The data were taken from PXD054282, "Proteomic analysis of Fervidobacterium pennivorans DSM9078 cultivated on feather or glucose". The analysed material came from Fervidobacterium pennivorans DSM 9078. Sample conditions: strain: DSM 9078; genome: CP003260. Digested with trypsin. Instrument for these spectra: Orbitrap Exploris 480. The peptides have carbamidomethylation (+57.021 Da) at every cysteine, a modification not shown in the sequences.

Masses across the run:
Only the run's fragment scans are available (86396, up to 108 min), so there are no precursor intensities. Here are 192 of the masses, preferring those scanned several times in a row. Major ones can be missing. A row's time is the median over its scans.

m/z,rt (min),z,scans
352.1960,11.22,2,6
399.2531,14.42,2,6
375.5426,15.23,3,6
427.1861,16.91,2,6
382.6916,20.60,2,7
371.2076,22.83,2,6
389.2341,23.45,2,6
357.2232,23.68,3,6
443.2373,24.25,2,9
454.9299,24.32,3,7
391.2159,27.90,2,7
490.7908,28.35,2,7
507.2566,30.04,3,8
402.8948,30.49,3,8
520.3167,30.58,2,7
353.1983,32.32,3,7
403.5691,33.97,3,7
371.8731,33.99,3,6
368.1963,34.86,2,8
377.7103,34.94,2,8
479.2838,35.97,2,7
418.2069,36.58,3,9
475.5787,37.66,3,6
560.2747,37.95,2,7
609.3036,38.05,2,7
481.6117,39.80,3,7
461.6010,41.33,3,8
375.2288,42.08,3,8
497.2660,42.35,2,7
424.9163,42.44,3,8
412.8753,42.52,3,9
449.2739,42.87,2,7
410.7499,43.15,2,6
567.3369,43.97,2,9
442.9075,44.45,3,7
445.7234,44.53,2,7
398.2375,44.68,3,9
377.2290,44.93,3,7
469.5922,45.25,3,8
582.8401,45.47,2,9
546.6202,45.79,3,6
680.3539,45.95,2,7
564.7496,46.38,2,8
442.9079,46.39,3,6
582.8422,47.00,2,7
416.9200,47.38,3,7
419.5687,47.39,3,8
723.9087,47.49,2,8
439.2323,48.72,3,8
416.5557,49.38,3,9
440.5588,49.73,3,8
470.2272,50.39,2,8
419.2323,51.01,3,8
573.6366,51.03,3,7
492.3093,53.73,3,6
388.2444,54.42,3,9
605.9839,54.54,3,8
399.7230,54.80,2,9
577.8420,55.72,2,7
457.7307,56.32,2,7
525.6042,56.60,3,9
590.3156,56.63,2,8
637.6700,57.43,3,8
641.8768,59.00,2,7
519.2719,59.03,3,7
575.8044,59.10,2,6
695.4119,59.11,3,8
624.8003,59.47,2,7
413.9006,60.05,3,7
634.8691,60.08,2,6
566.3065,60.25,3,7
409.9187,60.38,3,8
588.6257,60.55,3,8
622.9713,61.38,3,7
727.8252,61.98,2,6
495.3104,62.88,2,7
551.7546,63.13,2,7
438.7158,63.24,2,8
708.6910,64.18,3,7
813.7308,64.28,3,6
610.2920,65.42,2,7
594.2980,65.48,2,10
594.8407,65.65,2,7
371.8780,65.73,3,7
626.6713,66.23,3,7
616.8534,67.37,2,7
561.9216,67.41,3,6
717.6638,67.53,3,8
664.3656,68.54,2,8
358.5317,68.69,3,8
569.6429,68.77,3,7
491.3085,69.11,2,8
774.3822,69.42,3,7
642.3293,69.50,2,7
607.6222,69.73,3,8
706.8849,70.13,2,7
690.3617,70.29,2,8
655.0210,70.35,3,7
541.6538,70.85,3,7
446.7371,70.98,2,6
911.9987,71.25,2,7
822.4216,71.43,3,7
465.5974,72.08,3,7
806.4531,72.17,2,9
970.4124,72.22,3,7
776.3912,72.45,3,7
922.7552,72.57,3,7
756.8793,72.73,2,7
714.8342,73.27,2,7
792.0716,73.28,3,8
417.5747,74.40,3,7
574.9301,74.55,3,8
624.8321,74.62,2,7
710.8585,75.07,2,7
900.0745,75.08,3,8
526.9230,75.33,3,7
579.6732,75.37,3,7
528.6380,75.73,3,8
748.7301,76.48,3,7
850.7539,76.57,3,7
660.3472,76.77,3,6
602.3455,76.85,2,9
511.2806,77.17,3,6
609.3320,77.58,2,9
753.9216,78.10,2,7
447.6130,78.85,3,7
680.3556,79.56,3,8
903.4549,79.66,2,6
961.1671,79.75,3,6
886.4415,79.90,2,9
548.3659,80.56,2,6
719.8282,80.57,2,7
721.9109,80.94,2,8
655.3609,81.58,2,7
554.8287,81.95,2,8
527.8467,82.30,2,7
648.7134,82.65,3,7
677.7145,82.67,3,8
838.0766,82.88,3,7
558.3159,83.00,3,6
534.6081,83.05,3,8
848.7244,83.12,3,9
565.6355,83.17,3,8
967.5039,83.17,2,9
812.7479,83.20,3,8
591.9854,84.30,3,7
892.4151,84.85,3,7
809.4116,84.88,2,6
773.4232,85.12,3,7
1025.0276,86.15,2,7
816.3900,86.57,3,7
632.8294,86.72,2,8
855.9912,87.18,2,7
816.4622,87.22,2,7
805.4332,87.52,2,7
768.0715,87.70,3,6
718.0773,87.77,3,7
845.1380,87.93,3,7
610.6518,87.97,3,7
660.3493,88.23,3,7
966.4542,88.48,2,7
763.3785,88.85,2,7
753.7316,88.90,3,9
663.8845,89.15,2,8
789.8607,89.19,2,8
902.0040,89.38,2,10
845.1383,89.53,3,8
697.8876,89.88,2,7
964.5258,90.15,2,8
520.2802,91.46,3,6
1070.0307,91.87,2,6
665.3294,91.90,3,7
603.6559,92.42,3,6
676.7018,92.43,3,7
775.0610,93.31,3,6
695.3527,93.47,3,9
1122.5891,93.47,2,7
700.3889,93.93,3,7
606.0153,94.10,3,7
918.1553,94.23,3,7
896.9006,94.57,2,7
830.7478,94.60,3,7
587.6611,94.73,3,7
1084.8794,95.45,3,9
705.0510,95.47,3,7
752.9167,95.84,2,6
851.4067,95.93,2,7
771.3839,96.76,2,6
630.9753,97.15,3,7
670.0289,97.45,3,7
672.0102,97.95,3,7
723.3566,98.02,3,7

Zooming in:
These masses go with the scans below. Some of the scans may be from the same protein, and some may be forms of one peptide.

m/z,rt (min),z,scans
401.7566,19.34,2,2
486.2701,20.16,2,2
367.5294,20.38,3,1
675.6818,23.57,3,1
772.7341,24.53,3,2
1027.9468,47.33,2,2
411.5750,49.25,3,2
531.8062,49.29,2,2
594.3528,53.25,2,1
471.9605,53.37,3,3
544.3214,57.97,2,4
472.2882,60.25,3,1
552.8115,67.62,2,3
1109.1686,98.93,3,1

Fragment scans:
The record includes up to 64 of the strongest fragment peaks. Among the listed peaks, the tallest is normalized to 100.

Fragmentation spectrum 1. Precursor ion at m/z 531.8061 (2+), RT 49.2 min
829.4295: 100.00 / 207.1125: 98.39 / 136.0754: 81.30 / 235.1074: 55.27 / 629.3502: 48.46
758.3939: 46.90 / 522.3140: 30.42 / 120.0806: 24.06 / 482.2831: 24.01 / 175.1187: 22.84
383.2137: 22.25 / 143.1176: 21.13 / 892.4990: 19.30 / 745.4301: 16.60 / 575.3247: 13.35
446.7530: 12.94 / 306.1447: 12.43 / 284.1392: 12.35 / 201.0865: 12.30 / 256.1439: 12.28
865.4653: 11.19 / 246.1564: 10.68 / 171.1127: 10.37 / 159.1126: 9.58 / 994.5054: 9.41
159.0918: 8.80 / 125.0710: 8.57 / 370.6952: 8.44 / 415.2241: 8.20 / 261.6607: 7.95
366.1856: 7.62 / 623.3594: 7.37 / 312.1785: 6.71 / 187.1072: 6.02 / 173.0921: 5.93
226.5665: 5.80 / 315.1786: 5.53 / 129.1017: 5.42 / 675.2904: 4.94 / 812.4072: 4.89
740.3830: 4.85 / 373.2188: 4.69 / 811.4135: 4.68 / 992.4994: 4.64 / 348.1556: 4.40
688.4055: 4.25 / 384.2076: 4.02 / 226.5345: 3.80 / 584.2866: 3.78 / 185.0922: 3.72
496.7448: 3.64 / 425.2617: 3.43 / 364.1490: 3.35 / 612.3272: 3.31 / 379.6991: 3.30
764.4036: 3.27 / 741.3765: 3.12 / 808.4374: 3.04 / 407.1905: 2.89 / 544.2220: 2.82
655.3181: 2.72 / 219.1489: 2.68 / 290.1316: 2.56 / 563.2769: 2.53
What each peak is:
- 575.3247: y5
- 688.4055: y6 +L
- 745.4301: y7 +G
- 373.2188: y7^2
- 892.4990: y8 +F
- 446.7530: y8^2
- 171.1127: b2 +AV
- 129.1017: y1-18
- 143.1176: a2
- 120.0806: imm. F
Assignment: AVFGLGNTRK [70%]
Protein: Hydrogenase, Fe-only (Ferpe_0862, H9UBT3), if the peptide is right

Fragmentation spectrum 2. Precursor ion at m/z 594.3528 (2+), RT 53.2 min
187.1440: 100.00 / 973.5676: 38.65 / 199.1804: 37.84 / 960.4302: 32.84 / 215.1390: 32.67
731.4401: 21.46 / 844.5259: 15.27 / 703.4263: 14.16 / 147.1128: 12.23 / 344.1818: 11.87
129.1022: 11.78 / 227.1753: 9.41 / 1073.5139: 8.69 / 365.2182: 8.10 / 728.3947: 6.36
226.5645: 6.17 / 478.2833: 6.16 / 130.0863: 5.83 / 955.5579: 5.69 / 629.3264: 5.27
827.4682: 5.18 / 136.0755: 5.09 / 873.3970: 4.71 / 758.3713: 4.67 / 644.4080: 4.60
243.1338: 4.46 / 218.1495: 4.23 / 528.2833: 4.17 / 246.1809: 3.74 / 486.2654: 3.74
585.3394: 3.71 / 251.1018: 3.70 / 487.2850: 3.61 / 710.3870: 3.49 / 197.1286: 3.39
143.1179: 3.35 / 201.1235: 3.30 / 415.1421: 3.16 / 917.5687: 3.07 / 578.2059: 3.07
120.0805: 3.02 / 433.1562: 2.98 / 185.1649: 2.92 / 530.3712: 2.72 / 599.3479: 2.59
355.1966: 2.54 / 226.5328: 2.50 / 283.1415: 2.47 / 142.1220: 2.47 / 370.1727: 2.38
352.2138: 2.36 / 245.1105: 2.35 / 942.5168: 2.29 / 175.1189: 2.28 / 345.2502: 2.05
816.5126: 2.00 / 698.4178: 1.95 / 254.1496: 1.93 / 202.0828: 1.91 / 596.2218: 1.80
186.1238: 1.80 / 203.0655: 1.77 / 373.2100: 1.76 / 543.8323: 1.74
What each peak is:
- 147.1128: y1 +K
- 246.1809: y2 +V
- 345.2502: y3 +V
- 530.3712: y5 +GK
- 644.4080: y6 +N
- 731.4401: y7 +S
- 844.5259: y8 +L
- 973.5676: y9 +E
- 487.2850: y9^2
- 543.8323: y10^2 +I
- 215.1390: b2 +TI
- 344.1818: b3 +E
- 942.5168: b9
- 129.1022: y1-18
- 130.0863: y1-17
- 955.5579: y9-18
- 478.2833: y9-18^2
- 197.1286: b2-18
- 187.1440: a2
- 186.1238: internal GK
- 201.1235: internal LS
- 202.0828: internal SN
- 243.1338: internal IE
Assignment: TIELSNGKVVK [99%]
Protein: Hydrogenase, Fe-only (Ferpe_0862, H9UBT3)

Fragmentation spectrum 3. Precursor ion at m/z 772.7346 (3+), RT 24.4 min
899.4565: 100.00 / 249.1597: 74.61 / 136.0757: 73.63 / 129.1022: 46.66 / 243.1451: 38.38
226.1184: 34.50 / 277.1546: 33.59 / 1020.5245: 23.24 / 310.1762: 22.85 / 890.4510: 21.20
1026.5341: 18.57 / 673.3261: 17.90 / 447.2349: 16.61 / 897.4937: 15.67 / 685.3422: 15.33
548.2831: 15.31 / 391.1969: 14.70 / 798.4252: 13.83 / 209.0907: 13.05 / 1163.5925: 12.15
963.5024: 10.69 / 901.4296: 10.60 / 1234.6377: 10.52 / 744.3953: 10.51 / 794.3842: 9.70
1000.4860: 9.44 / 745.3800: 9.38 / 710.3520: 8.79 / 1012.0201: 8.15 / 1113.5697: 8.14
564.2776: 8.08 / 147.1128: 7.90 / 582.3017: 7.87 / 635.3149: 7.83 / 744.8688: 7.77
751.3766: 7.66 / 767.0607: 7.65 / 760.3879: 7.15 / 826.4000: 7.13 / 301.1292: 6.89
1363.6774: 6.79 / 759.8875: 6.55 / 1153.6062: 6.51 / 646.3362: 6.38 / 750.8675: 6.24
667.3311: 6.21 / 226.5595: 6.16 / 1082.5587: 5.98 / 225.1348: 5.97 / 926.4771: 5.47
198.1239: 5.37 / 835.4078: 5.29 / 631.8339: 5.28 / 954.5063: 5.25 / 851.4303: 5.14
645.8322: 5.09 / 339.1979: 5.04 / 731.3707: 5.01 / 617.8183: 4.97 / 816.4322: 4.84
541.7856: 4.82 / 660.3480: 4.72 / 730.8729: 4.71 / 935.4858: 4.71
What each peak is:
- 147.1128: y1 +K
- 310.1762: y2 +Y
- 447.2349: y3 +H
- 548.2831: y4 +T
- 685.3422: y5 +H
- 798.4252: y6 +I
- 897.4937: y7 +V
- 1026.5341: y8 +E
- 1163.5925: y9 +H
- 582.3017: y9^2
- 1234.6377: y10 +A
- 617.8183: y10^2
- 1363.6774: y11 +E
- 750.8675: y12^2 +H
- 794.3842: y13^2 +S
- 899.4565: y15^2 +PL
- 963.5024: y16^2 +K
- 1020.5245: y17^2 +N
- 277.1546: b2 +YL
- 391.1969: b3 +N
- 1082.5587: b9
- 541.7856: b9^2
- 1153.6062: b10 +A
- 645.8322: b11^2 +H
- 710.3520: b12^2 +E
- 759.8875: b13^2 +V
- 816.4322: b14^2 +I
- 935.4858: b16^2 +HT
- 129.1022: y1-18
- 667.3311: y5-18
- 890.4510: y15-18^2
- 954.5063: y16-18^2
- 1012.0201: y17-17^2
- 751.3766: b13-17^2
- 926.4771: b16-18^2
- 249.1597: a2
- 767.0607: prec-17^3
- 243.1451: internal NK
- 301.1292: internal HY
- 564.2776: internal PLSHE
- 635.3149: internal PLSHEA
- 136.0757: imm. Y
- 646.3362: b11^2 M+1
- 760.3879: b13^2 M+1
Assignment: YLNKPLSHEAHEVIHTHYK [99%]
Protein: Hydrogenase, Fe-only (Ferpe_0862, H9UBT3)

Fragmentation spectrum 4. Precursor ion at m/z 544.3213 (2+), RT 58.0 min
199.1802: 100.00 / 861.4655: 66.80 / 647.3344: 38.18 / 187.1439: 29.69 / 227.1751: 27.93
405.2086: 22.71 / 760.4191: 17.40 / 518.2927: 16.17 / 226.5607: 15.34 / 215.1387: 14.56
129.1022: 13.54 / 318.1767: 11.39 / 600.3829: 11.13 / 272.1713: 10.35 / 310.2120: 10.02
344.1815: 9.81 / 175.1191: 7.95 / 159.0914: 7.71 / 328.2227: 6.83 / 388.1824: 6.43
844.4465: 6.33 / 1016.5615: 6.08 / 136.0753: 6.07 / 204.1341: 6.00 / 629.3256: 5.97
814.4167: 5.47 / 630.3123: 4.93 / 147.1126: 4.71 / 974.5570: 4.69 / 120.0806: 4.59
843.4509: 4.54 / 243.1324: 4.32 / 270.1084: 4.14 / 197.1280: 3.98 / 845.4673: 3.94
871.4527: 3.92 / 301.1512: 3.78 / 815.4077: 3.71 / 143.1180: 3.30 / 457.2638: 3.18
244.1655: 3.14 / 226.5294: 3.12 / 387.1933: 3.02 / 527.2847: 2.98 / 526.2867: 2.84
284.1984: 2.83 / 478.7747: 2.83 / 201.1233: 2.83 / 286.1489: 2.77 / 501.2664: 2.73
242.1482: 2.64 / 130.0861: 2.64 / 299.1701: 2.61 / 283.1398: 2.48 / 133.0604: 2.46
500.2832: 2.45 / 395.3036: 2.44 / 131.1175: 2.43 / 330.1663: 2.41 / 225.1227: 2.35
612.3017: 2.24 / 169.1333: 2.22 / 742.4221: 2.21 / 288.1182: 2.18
What each peak is:
- 147.1126: y1 +K
- 204.1341: y2 +G
- 318.1767: y3 +N
- 405.2086: y4 +S
- 518.2927: y5 +L
- 647.3344: y6 +E
- 760.4191: y7 +I
- 861.4655: y8 +T
- 974.5570: y9 +I
- 227.1751: b2 +LI
- 328.2227: b3 +T
- 129.1022: y1-18
- 130.0861: y1-17
- 301.1512: y3-17
- 388.1824: y4-17
- 500.2832: y5-18
- 501.2664: y5-17
- 629.3256: y6-18
- 630.3123: y6-17
- 843.4509: y8-18
- 844.4465: y8-17
- 478.7747: y9-18^2
- 310.2120: b3-18
- 199.1802: a2
- 187.1439: internal IT-28
- 197.1280: internal IT-18
- 201.1233: internal LS
- 215.1387: internal IT
- 225.1227: internal IE-18
- 243.1324: internal IE
- 330.1663: internal ELS
- 344.1815: internal TIE
- 457.2638: internal ITIE
Assignment: LITIELSNGK [99%]
Protein: Hydrogenase, Fe-only (Ferpe_0862, H9UBT3)

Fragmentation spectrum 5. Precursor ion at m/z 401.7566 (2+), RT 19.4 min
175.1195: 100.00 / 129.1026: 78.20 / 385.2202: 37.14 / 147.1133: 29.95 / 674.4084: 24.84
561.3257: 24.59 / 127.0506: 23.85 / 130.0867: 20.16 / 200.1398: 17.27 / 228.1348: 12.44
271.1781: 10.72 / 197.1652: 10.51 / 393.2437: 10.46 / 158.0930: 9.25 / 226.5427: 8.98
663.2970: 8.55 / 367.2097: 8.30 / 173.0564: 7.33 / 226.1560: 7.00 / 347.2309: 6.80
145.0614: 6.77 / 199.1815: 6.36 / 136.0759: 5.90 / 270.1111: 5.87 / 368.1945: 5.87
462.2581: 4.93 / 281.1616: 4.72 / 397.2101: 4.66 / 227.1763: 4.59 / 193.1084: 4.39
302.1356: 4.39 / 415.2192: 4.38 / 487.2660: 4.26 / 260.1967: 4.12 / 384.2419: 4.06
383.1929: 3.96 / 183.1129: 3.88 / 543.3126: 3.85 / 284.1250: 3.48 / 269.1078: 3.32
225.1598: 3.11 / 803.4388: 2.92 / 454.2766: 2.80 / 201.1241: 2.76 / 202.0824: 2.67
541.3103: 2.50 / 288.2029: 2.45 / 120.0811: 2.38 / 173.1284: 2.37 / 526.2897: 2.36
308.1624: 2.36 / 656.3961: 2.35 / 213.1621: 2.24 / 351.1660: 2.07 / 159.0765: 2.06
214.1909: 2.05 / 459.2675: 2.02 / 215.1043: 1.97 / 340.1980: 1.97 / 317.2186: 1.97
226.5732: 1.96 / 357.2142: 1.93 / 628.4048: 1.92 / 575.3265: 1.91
What each peak is:
- 147.1133: y1 +K
- 260.1967: y2 +I
- 347.2309: y3 +S
- 462.2581: y4 +D
- 561.3257: y5 +V
- 281.1616: y5^2
- 674.4084: y6 +I
- 543.3126: b5
- 656.3961: b6 +I
- 129.1026: y1-18
- 130.0867: y1-17
- 225.1598: b2-17
- 526.2897: b5-17
- 214.1909: a2
- 628.4048: a6
- 393.2437: prec-17^2
- 284.1250: internal VDS-18
- 302.1356: internal VDS
- 415.2192: internal IVDS
Assignment: KIVDSIK [99%]
Protein: Hydrogenase, Fe-only (Ferpe_0862, H9UBT3)

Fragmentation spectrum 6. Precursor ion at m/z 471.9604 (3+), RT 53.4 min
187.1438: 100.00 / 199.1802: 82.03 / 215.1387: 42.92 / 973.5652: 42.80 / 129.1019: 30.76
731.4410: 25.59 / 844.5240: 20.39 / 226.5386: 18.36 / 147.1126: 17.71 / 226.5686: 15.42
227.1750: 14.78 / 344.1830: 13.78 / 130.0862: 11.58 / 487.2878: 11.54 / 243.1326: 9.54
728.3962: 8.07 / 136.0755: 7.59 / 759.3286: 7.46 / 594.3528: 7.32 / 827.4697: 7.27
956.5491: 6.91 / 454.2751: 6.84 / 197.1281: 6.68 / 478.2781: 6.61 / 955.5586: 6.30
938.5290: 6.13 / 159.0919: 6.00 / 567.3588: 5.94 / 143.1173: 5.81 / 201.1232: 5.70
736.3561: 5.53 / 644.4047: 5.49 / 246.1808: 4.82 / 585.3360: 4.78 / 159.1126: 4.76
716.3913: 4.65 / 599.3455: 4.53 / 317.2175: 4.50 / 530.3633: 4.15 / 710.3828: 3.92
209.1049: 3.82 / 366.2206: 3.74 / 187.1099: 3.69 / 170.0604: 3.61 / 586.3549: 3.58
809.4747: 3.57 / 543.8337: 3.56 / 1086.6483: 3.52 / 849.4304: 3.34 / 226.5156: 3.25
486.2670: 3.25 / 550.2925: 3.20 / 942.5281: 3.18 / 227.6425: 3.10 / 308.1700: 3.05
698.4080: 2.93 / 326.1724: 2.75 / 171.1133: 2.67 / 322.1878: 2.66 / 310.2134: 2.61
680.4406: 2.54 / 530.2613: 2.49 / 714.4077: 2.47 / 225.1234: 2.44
Against scan 2, the neutral mass is about 226.17 Da heavier. The peaks in common include that scan's y2, y5, y6, y7, y8, y9, y9^2 and y10^2.
What each peak is:
- 147.1126: y1 +K
- 246.1808: y2 +V
- 530.3633: y5 +GKV
- 644.4047: y6 +N
- 731.4410: y7 +S
- 366.2206: y7^2
- 844.5240: y8 +L
- 973.5652: y9 +E
- 487.2878: y9^2
- 1086.6483: y10 +I
- 543.8337: y10^2
- 594.3528: y11^2 +T
- 227.1750: b2 +LI
- 129.1019: y1-18
- 130.0862: y1-17
- 714.4077: y7-17
- 955.5586: y9-18
- 956.5491: y9-17
- 478.2781: y9-18^2
- 310.2134: b3-18
- 199.1802: a2
- 187.1438: internal IT-28
- 197.1281: internal IT-18
- 201.1232: internal LS
- 215.1387: internal IT
- 225.1234: internal IE-18
- 243.1326: internal IE
- 326.1724: internal TIE-18
- 344.1830: internal TIE
Assignment: LITIELSNGKVVK [99%]
Protein: Hydrogenase, Fe-only (Ferpe_0862, H9UBT3)
Probably mixed in: KYSVEEIIHAVK (3+), giving y3 317.2175, y4 454.2751, y5 567.3588, y6 680.4406, b7 849.4304, y8 938.5290

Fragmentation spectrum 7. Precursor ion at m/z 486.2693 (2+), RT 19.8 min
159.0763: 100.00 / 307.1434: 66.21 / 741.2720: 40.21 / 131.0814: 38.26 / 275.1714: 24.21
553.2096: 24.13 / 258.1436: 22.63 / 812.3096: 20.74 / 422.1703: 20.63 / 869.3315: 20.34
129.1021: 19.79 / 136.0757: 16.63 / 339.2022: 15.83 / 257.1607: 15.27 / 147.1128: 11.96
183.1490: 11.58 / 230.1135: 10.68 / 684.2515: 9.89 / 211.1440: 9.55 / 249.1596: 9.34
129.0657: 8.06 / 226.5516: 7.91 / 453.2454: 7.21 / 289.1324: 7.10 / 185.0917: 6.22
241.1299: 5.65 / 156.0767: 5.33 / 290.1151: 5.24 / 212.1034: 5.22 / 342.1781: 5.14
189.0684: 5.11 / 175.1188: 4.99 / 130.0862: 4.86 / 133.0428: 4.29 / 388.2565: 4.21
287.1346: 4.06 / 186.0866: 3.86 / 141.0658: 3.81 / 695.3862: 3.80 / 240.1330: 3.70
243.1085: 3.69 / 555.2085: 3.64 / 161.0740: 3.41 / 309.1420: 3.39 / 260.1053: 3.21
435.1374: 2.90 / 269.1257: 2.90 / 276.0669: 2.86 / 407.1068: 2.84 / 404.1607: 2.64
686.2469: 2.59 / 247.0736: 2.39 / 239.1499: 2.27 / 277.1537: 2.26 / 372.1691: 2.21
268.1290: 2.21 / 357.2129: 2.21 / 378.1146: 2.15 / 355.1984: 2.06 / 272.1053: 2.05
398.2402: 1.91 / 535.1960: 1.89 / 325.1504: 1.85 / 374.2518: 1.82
What each peak is:
- 156.0767: y1 +H
- 243.1085: y2 +S
- 453.2454: y4 +PL
- 695.3862: y6 +NK
- 277.1537: b2 +YL
- 249.1596: a2
- 136.0757: imm. Y
Assignment: YLNKPLSH [30%]
Protein: Hydrogenase, Fe-only (Ferpe_0862, H9UBT3), if the peptide is right

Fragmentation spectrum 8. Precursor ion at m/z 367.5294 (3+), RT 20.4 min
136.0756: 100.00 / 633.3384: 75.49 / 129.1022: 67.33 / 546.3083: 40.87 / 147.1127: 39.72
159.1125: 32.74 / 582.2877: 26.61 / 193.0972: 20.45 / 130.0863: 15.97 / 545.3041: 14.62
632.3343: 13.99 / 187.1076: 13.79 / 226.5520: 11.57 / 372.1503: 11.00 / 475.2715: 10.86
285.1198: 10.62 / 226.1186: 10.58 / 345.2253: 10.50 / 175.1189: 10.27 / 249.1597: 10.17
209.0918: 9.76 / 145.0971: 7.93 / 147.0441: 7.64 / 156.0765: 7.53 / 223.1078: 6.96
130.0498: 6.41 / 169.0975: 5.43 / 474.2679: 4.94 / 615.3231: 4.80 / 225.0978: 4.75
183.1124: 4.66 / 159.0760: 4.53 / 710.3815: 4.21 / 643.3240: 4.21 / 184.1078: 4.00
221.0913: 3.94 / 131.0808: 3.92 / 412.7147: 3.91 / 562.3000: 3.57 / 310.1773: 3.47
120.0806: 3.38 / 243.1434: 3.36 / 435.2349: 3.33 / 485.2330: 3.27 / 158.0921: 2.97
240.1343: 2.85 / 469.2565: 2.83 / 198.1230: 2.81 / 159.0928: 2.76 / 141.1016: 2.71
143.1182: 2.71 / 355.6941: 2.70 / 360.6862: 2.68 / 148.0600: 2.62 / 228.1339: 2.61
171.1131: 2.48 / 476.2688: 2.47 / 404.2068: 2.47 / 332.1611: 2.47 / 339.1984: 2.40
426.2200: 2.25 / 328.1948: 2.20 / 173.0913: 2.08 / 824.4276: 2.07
Compared with scan 3, the neutral mass is about 1215.62 Da lighter. Shifted by that mass, divided by the ion's charge: scan 3's y11 to 148.0600 (y1 here), y16^2 to 355.6941 (y6^2 here), y17^2 to 412.7147 (y7^2 here).
What each peak is:
- 148.0600: y1 +E
- 285.1198: y2 +H
- 372.1503: y3 +S
- 485.2330: y4 +L
- 582.2877: y5 +P
- 710.3815: y6 +K
- 355.6941: y6^2
- 824.4276: y7 +N
- 412.7147: y7^2
- 469.2565: y8^2 +L
- 130.0498: y1-18
- 404.2068: y7-17^2
- 249.1597: a2
- 435.2349: internal PLSH
- 136.0756: imm. Y
Assignment: YLNKPLSHE [99%]
Protein: Hydrogenase, Fe-only (Ferpe_0862, H9UBT3)

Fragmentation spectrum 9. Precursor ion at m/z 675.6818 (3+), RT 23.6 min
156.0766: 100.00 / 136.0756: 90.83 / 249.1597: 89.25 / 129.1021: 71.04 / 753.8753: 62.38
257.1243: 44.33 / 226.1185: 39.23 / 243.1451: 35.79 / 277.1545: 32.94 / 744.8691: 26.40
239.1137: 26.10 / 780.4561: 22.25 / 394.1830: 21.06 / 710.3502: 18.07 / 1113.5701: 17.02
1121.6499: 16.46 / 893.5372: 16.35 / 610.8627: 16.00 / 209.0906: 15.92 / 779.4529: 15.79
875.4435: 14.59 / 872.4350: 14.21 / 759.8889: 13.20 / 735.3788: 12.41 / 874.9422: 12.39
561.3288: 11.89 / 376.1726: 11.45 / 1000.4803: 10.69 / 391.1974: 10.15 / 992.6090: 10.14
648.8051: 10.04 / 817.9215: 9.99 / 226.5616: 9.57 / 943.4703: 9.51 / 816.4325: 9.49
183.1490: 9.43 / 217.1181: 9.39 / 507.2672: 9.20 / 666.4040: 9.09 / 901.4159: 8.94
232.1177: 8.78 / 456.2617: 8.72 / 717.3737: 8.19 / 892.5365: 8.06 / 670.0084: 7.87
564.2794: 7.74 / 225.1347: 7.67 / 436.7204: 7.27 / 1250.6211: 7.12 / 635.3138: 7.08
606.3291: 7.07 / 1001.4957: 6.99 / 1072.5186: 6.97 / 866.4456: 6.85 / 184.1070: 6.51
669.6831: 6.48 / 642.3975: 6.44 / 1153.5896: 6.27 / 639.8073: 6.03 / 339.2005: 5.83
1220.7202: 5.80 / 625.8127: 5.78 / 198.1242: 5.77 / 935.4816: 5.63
Relative to scan 3, the neutral mass is about 291.16 Da lighter. The peaks in common include that scan's b2, b3, b10, b12^2, b13^2, b14^2 and b16^2. Shifted by that mass: scan 3's y3 to 156.0766 (y1 here), y4 to 257.1243 (y2 here), y5 to 394.1830 (y3 here), y6 to 507.2672 (y4 here), y7 to 606.3291 (y5 here).
What each peak is:
- 156.0766: y1 +H
- 257.1243: y2 +T
- 394.1830: y3 +H
- 507.2672: y4 +I
- 606.3291: y5 +V
- 735.3788: y6 +E
- 872.4350: y7 +H
- 436.7204: y7^2
- 943.4703: y8 +A
- 1072.5186: y9 +E
- 648.8051: y11^2 +SH
- 753.8753: y13^2 +PL
- 817.9215: y14^2 +K
- 874.9422: y15^2 +N
- 277.1545: b2 +YL
- 391.1974: b3 +N
- 1153.5896: b10
- 710.3502: b12^2 +HE
- 759.8889: b13^2 +V
- 816.4325: b14^2 +I
- 935.4816: b16^2 +HT
- 239.1137: y2-18
- 376.1726: y3-18
- 717.3737: y6-18
- 639.8073: y11-18^2
- 744.8691: y13-18^2
- 249.1597: a2
- 669.6831: prec-18^3
- 670.0084: prec-17^3
- 243.1451: internal NK
- 564.2794: internal PLSHE
- 635.3138: internal PLSHEA
- 136.0756: imm. Y
- 875.4435: y15^2 M+1
Assignment: YLNKPLSHEAHEVIHTH [99%]
Protein: Hydrogenase, Fe-only (Ferpe_0862, H9UBT3)

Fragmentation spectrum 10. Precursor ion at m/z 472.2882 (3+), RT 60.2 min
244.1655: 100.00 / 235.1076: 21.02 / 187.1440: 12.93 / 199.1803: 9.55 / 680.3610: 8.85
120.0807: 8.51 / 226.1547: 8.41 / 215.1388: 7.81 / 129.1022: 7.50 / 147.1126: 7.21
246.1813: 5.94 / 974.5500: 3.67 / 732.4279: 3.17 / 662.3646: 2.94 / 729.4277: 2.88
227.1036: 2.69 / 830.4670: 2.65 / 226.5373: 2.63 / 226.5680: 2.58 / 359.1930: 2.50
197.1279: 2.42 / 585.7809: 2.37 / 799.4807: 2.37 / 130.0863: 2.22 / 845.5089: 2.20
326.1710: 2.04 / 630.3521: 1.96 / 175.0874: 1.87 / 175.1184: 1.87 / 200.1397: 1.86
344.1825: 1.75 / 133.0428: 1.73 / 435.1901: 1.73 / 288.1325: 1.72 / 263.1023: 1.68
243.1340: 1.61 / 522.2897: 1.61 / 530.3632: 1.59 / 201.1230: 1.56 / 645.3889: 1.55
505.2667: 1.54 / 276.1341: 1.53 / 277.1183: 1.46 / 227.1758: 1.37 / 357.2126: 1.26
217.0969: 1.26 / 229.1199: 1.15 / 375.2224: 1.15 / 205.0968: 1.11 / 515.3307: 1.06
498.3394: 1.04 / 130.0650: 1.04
Against scan 6, the neutral mass is about 0.98 Da heavier. The peaks in common include scan 6's b2, y1, y2 and y5. Shifted by that mass: scan 6's y6 to 645.3889, y7 to 732.4279, y8 to 845.5089, y9 to 974.5500.
What each peak is:
- 147.1126: y1 +K
- 246.1813: y2 +V
- 530.3632: y5 +GKV
- 645.3889: y6 +N(deam)
- 732.4279: y7 +S
- 845.5089: y8 +L
- 974.5500: y9 +E
- 227.1758: b2 +LI
- 129.1022: y1-18
- 130.0863: y1-17
- 199.1803: a2
Assignment: LITIELSN(deam)GKVVK [90%]
Protein: Hydrogenase, Fe-only (Ferpe_0862, H9UBT3)

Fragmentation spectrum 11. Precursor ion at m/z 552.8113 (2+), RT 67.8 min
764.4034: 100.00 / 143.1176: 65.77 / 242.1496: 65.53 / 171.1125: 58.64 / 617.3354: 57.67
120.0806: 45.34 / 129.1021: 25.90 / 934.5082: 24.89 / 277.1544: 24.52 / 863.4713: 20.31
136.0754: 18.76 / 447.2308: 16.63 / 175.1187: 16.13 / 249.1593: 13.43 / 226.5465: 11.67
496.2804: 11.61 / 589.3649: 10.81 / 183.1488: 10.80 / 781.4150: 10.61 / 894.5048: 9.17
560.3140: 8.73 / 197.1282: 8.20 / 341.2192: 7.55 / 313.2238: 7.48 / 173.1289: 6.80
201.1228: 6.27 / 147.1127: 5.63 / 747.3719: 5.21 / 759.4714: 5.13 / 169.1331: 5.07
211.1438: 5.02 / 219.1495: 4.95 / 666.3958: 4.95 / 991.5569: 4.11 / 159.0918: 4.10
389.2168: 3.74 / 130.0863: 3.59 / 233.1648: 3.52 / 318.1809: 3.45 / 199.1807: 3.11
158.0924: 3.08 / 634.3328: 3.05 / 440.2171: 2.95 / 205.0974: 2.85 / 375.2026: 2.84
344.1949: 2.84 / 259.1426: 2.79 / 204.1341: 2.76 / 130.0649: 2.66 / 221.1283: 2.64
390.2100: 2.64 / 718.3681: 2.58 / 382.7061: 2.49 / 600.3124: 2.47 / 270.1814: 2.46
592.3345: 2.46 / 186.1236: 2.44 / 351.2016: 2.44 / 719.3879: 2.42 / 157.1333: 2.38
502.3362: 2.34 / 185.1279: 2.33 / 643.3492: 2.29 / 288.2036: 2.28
What each peak is:
- 175.1187: y1 +R
- 390.2100: y3 +NT
- 447.2308: y4 +G
- 560.3140: y5 +L
- 617.3354: y6 +G
- 764.4034: y7 +F
- 382.7061: y7^2
- 863.4713: y8 +V
- 934.5082: y9 +A
- 171.1125: b2 +GI
- 242.1496: b3 +A
- 341.2192: b4 +V
- 158.0924: y1-17
- 259.1426: y2-17
- 600.3124: y6-17
- 747.3719: y7-17
- 143.1176: a2
- 313.2238: a4
- 157.1333: internal IA-28
- 185.1279: internal IA
- 205.0974: internal FG
- 318.1809: internal AVF
- 375.2026: internal AVFG
- 120.0806: imm. F
Assignment: GIAVFGLGNTR [99%]
Protein: Hydrogenase, Fe-only (Ferpe_0862, H9UBT3)

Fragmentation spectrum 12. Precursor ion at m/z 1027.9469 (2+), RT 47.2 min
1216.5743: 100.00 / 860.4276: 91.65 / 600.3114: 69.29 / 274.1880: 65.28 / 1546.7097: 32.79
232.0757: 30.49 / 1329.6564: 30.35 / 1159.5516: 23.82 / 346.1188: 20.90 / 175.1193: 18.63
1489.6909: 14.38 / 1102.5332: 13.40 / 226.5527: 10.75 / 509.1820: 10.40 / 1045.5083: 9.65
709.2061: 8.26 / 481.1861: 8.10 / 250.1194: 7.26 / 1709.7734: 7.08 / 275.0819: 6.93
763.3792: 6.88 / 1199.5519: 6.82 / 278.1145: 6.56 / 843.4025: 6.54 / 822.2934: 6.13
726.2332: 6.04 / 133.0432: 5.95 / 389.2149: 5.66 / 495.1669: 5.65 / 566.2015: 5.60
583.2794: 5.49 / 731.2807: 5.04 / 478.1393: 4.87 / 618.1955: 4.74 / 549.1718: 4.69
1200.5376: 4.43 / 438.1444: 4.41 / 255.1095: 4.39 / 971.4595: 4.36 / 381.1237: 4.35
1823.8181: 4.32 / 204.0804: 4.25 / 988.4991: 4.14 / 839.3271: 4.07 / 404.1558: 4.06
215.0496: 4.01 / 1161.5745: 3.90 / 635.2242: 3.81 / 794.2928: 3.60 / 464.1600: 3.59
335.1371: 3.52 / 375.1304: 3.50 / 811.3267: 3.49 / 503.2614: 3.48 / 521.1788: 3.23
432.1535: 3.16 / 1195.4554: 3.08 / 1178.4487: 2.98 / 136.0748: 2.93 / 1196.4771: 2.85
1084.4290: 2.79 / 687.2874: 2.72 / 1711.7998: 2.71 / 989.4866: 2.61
What each peak is:
- 175.1193: y1 +R
- 274.1880: y2 +V
- 389.2149: y3 +D
- 503.2614: y4 +N
- 600.3114: y5 +P
- 763.3792: y6 +Y
- 860.4276: y7 +P
- 1045.5083: y9 +GQ
- 1102.5332: y10 +G
- 1159.5516: y11 +G
- 1216.5743: y12 +G
- 1329.6564: y13 +I
- 1489.6909: y14 +C
- 1546.7097: y15 +G
- 1709.7734: y16 +Y
- 1823.8181: y17 +N
- 232.0757: b2 +AC
- 346.1188: b3 +N
- 509.1820: b4 +Y
- 566.2015: b5 +G
- 726.2332: b6 +C
- 839.3271: b7 +I
- 1195.4554: b12
- 583.2794: y5-17
- 843.4025: y7-17
- 971.4595: y8-17
- 1199.5519: y12-17
- 549.1718: b5-17
- 709.2061: b6-17
- 822.2934: b7-17
- 1178.4487: b12-17
- 204.0804: a2
- 481.1861: a4
- 811.3267: a7
- 250.1194: internal NY-28
- 275.0819: internal CN
- 278.1145: internal NY
- 335.1371: internal NYG
- 381.1237: internal YGC
- 438.1444: internal CNY
- 495.1669: internal CNYG
- 133.0432: imm. C(cam)
- 136.0748: imm. Y
Assignment: ACNYGCIGGGGQPYPNDVR [99%]
Protein: Hydrogenase, Fe-only (Ferpe_0862, H9UBT3)

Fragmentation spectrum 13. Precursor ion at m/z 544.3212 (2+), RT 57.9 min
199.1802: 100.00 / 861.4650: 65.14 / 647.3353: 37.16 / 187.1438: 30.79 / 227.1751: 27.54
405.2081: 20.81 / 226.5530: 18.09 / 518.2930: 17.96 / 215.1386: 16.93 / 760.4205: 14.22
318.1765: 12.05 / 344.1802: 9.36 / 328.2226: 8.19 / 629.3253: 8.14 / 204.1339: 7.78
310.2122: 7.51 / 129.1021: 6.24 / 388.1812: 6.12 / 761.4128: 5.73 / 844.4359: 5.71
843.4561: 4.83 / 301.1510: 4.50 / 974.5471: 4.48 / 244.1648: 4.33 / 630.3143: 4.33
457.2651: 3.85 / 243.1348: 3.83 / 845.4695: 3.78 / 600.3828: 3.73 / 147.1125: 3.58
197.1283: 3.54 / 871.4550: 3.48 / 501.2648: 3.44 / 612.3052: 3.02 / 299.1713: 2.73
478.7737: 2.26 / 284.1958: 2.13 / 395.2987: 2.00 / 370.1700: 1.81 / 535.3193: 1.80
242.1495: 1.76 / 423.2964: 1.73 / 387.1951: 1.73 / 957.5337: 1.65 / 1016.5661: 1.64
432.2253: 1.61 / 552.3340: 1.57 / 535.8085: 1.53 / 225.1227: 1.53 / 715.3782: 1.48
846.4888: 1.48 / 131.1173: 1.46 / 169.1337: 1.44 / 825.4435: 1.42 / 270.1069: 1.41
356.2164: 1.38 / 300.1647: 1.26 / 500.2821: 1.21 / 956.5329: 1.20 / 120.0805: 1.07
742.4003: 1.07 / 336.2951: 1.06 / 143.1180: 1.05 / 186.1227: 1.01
The same precursor as scan 4 and at about the same time. The peaks in common include scan 4's y2, y3, y4, y5, y6, y7, y8 and y9.
What each peak is:
- 147.1125: y1 +K
- 204.1339: y2 +G
- 318.1765: y3 +N
- 405.2081: y4 +S
- 518.2930: y5 +L
- 647.3353: y6 +E
- 760.4205: y7 +I
- 861.4650: y8 +T
- 974.5471: y9 +I
- 227.1751: b2 +LI
- 328.2226: b3 +T
- 129.1021: y1-18
- 186.1227: y2-18
- 300.1647: y3-18
- 301.1510: y3-17
- 387.1951: y4-18
- 388.1812: y4-17
- 500.2821: y5-18
- 501.2648: y5-17
- 629.3253: y6-18
- 630.3143: y6-17
- 843.4561: y8-18
- 844.4359: y8-17
- 956.5329: y9-18
- 478.7737: y9-18^2
- 310.2122: b3-18
- 423.2964: b4-18
- 552.3340: b5-18
- 199.1802: a2
- 535.3193: prec-18^2
- 535.8085: prec-17^2
- 187.1438: internal IT-28
- 197.1283: internal IT-18
- 215.1386: internal IT
- 225.1227: internal IE-18
- 243.1348: internal IE
- 344.1802: internal TIE
- 356.2164: internal IEL
- 457.2651: internal ITIE
Assignment: LITIELSNGK [99%]
Protein: Hydrogenase, Fe-only (Ferpe_0862, H9UBT3)

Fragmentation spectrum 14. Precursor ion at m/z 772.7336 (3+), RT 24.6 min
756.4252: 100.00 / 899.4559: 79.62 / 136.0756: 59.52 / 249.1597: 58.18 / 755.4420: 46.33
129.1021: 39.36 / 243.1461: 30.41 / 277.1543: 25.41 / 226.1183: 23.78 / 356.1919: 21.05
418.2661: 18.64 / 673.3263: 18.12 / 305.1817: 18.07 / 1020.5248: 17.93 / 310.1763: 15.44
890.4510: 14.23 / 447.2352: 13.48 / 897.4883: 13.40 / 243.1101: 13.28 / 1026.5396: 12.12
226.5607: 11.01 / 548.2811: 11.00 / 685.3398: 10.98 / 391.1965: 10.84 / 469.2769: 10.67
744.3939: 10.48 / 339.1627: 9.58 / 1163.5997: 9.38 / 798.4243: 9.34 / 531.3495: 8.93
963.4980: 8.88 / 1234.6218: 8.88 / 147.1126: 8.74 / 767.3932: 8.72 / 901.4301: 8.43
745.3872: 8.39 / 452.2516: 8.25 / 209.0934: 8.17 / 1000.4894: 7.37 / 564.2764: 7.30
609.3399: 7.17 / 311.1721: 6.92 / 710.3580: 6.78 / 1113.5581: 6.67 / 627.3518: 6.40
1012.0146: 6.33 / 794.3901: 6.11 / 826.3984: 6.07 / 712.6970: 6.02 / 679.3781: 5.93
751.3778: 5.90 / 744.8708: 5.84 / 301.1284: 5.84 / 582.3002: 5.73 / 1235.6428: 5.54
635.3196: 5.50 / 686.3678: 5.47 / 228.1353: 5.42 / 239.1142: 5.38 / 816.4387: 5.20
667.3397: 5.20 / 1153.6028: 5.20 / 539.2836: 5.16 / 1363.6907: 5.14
Same precursor as scan 3 and at about the same time. The peaks in common include that scan's y9, y9^2, y10, y11, y13^2, y15^2, y16^2 and y17^2.
What each peak is:
- 147.1126: y1 +K
- 310.1763: y2 +Y
- 447.2352: y3 +H
- 548.2811: y4 +T
- 685.3398: y5 +H
- 798.4243: y6 +I
- 897.4883: y7 +V
- 1026.5396: y8 +E
- 1163.5997: y9 +H
- 582.3002: y9^2
- 1234.6218: y10 +A
- 1363.6907: y11 +E
- 794.3901: y13^2 +SH
- 899.4559: y15^2 +PL
- 963.4980: y16^2 +K
- 1020.5248: y17^2 +N
- 277.1543: b2 +YL
- 391.1965: b3 +N
- 1153.6028: b10
- 710.3580: b12^2 +HE
- 816.4387: b14^2 +VI
- 129.1021: y1-18
- 667.3397: y5-18
- 673.3263: y11-18^2
- 890.4510: y15-18^2
- 1012.0146: y17-17^2
- 751.3778: b13-17^2
- 249.1597: a2
- 228.1353: internal LN
- 239.1142: internal HT
- 243.1461: internal NK
- 301.1284: internal HY
- 564.2764: internal PLSHE
- 635.3196: internal PLSHEA
- 136.0756: imm. Y
Assignment: YLNKPLSHEAHEVIHTHYK [99%]
Protein: Hydrogenase, Fe-only (Ferpe_0862, H9UBT3)

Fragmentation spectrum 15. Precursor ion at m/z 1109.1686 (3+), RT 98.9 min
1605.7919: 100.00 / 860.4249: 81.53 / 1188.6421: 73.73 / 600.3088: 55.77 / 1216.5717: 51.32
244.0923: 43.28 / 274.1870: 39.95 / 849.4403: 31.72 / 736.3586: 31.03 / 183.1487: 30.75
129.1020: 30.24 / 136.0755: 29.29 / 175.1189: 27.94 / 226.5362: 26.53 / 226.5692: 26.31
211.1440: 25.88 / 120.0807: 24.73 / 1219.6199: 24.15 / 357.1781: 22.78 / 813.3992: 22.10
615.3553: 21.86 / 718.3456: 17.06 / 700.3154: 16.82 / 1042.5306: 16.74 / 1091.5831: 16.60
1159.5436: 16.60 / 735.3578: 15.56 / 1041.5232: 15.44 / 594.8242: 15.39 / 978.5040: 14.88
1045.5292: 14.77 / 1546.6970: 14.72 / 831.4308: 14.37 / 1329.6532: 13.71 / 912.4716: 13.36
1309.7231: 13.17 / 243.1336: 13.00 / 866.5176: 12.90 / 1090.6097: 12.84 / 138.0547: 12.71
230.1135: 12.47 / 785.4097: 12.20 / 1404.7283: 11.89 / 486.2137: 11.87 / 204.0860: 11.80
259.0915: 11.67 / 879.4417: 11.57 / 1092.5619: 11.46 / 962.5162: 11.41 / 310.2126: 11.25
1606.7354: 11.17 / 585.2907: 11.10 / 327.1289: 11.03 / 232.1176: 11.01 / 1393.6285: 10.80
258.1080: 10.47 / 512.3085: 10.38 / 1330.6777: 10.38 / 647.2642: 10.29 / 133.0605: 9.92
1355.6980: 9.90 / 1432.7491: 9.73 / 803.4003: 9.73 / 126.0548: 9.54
Relative to scan 12, the neutral mass is about 1270.60 Da heavier. Shared peaks include scan 12's y1, y2, y5, y7, y11, y12, y13 and y15.
What each peak is:
- 175.1189: y1 +R
- 274.1870: y2 +V
- 600.3088: y5 +PND
- 860.4249: y7 +PY
- 1159.5436: y11
- 1216.5717: y12 +G
- 1329.6532: y13 +I
- 1546.6970: y15 +GC
- 258.1080: b3 +AGE
- 486.2137: b5 +LD
- 585.2907: b6 +V
- 700.3154: b7 +D
- 813.3992: b8 +I
- 912.4716: b9 +V
- 230.1135: a3
- 327.1289: internal PND
- 136.0755: imm. Y
Assignment: AGELDVDIVEVMACNYGCIGGGGQPYPNDVR [99%]
Protein: Hydrogenase, Fe-only (Ferpe_0862, H9UBT3)

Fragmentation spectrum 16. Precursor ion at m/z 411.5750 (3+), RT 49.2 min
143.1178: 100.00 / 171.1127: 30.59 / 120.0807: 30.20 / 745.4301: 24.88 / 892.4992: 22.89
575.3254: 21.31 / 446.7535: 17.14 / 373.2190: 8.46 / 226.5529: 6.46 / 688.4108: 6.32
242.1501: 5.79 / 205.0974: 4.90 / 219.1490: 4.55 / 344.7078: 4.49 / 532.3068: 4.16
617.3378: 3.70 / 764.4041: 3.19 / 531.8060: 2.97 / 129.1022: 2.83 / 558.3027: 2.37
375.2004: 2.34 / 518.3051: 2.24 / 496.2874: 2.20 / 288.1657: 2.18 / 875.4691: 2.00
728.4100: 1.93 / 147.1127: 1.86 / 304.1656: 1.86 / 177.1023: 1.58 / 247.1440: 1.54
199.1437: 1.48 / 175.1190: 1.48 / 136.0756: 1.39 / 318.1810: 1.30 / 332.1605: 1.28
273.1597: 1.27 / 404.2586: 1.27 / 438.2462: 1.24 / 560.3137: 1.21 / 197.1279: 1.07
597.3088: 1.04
Compared with scan 11, the neutral mass is about 128.10 Da heavier. The peaks in common include scan 11's b2 and b3. Shifted by that mass: that scan's y3 to 518.3051 (y4 here), y4 to 575.3254 (y5 here), y5 to 688.4108 (y6 here), y6 to 745.4301 (y7 here), y7 to 892.4992 (y8 here).
What each peak is:
- 147.1127: y1 +K
- 404.2586: y3 +TR
- 518.3051: y4 +N
- 575.3254: y5 +G
- 288.1657: y5^2
- 688.4108: y6 +L
- 344.7078: y6^2
- 745.4301: y7 +G
- 373.2190: y7^2
- 892.4992: y8 +F
- 446.7535: y8^2
- 496.2874: y9^2 +V
- 531.8060: y10^2 +A
- 171.1127: b2 +GI
- 242.1501: b3 +A
- 129.1022: y1-18
- 558.3027: y5-17
- 728.4100: y7-17
- 875.4691: y8-17
- 143.1178: a2
- 177.1023: internal FG-28
- 205.0974: internal FG
- 219.1490: internal VF-28
- 247.1440: internal VF
- 304.1656: internal VFG
- 318.1810: internal AVF
- 375.2004: internal AVFG
- 120.0807: imm. F
Assignment: GIAVFGLGNTRK [99%]
Protein: Hydrogenase, Fe-only (Ferpe_0862, H9UBT3)

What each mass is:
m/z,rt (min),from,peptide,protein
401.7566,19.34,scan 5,KIVDSIK,"Hydrogenase, Fe-only (H9UBT3)"
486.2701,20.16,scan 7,YLNKPLSH (only a guess),"Hydrogenase, Fe-only (H9UBT3), if the peptide is right"
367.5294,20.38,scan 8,YLNKPLSHE,"Hydrogenase, Fe-only (H9UBT3)"
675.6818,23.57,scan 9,YLNKPLSHEAHEVIHTH,"Hydrogenase, Fe-only (H9UBT3)"
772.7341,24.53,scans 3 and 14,YLNKPLSHEAHEVIHTHYK,"Hydrogenase, Fe-only (H9UBT3)"
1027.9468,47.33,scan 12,ACNYGCIGGGGQPYPNDVR,"Hydrogenase, Fe-only (H9UBT3)"
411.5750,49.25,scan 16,GIAVFGLGNTRK,"Hydrogenase, Fe-only (H9UBT3)"
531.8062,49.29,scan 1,AVFGLGNTRK (uncertain),"Hydrogenase, Fe-only (H9UBT3), if the peptide is right"
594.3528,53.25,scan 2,TIELSNGKVVK,"Hydrogenase, Fe-only (H9UBT3)"
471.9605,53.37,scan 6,LITIELSNGKVVK,"Hydrogenase, Fe-only (H9UBT3)"
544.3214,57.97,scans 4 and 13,LITIELSNGK,"Hydrogenase, Fe-only (H9UBT3)"
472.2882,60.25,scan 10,LITIELSN(deam)GKVVK,"Hydrogenase, Fe-only (H9UBT3)"
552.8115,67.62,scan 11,GIAVFGLGNTR,"Hydrogenase, Fe-only (H9UBT3)"
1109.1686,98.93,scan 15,AGELDVDIVEVMACNYGCIGGGGQPYPNDVR,"Hydrogenase, Fe-only (H9UBT3)"

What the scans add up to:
- Scans 2, 3, 4, 5, 6, 8, 9, 10, 11, 12, 13, 14, 15 and 16: 11 peptides of Hydrogenase, Fe-only (Ferpe_0862, H9UBT3). These scans cover residues 443-504 and 538-556 of its 668 residues. Scans 1 and 7 may belong here too.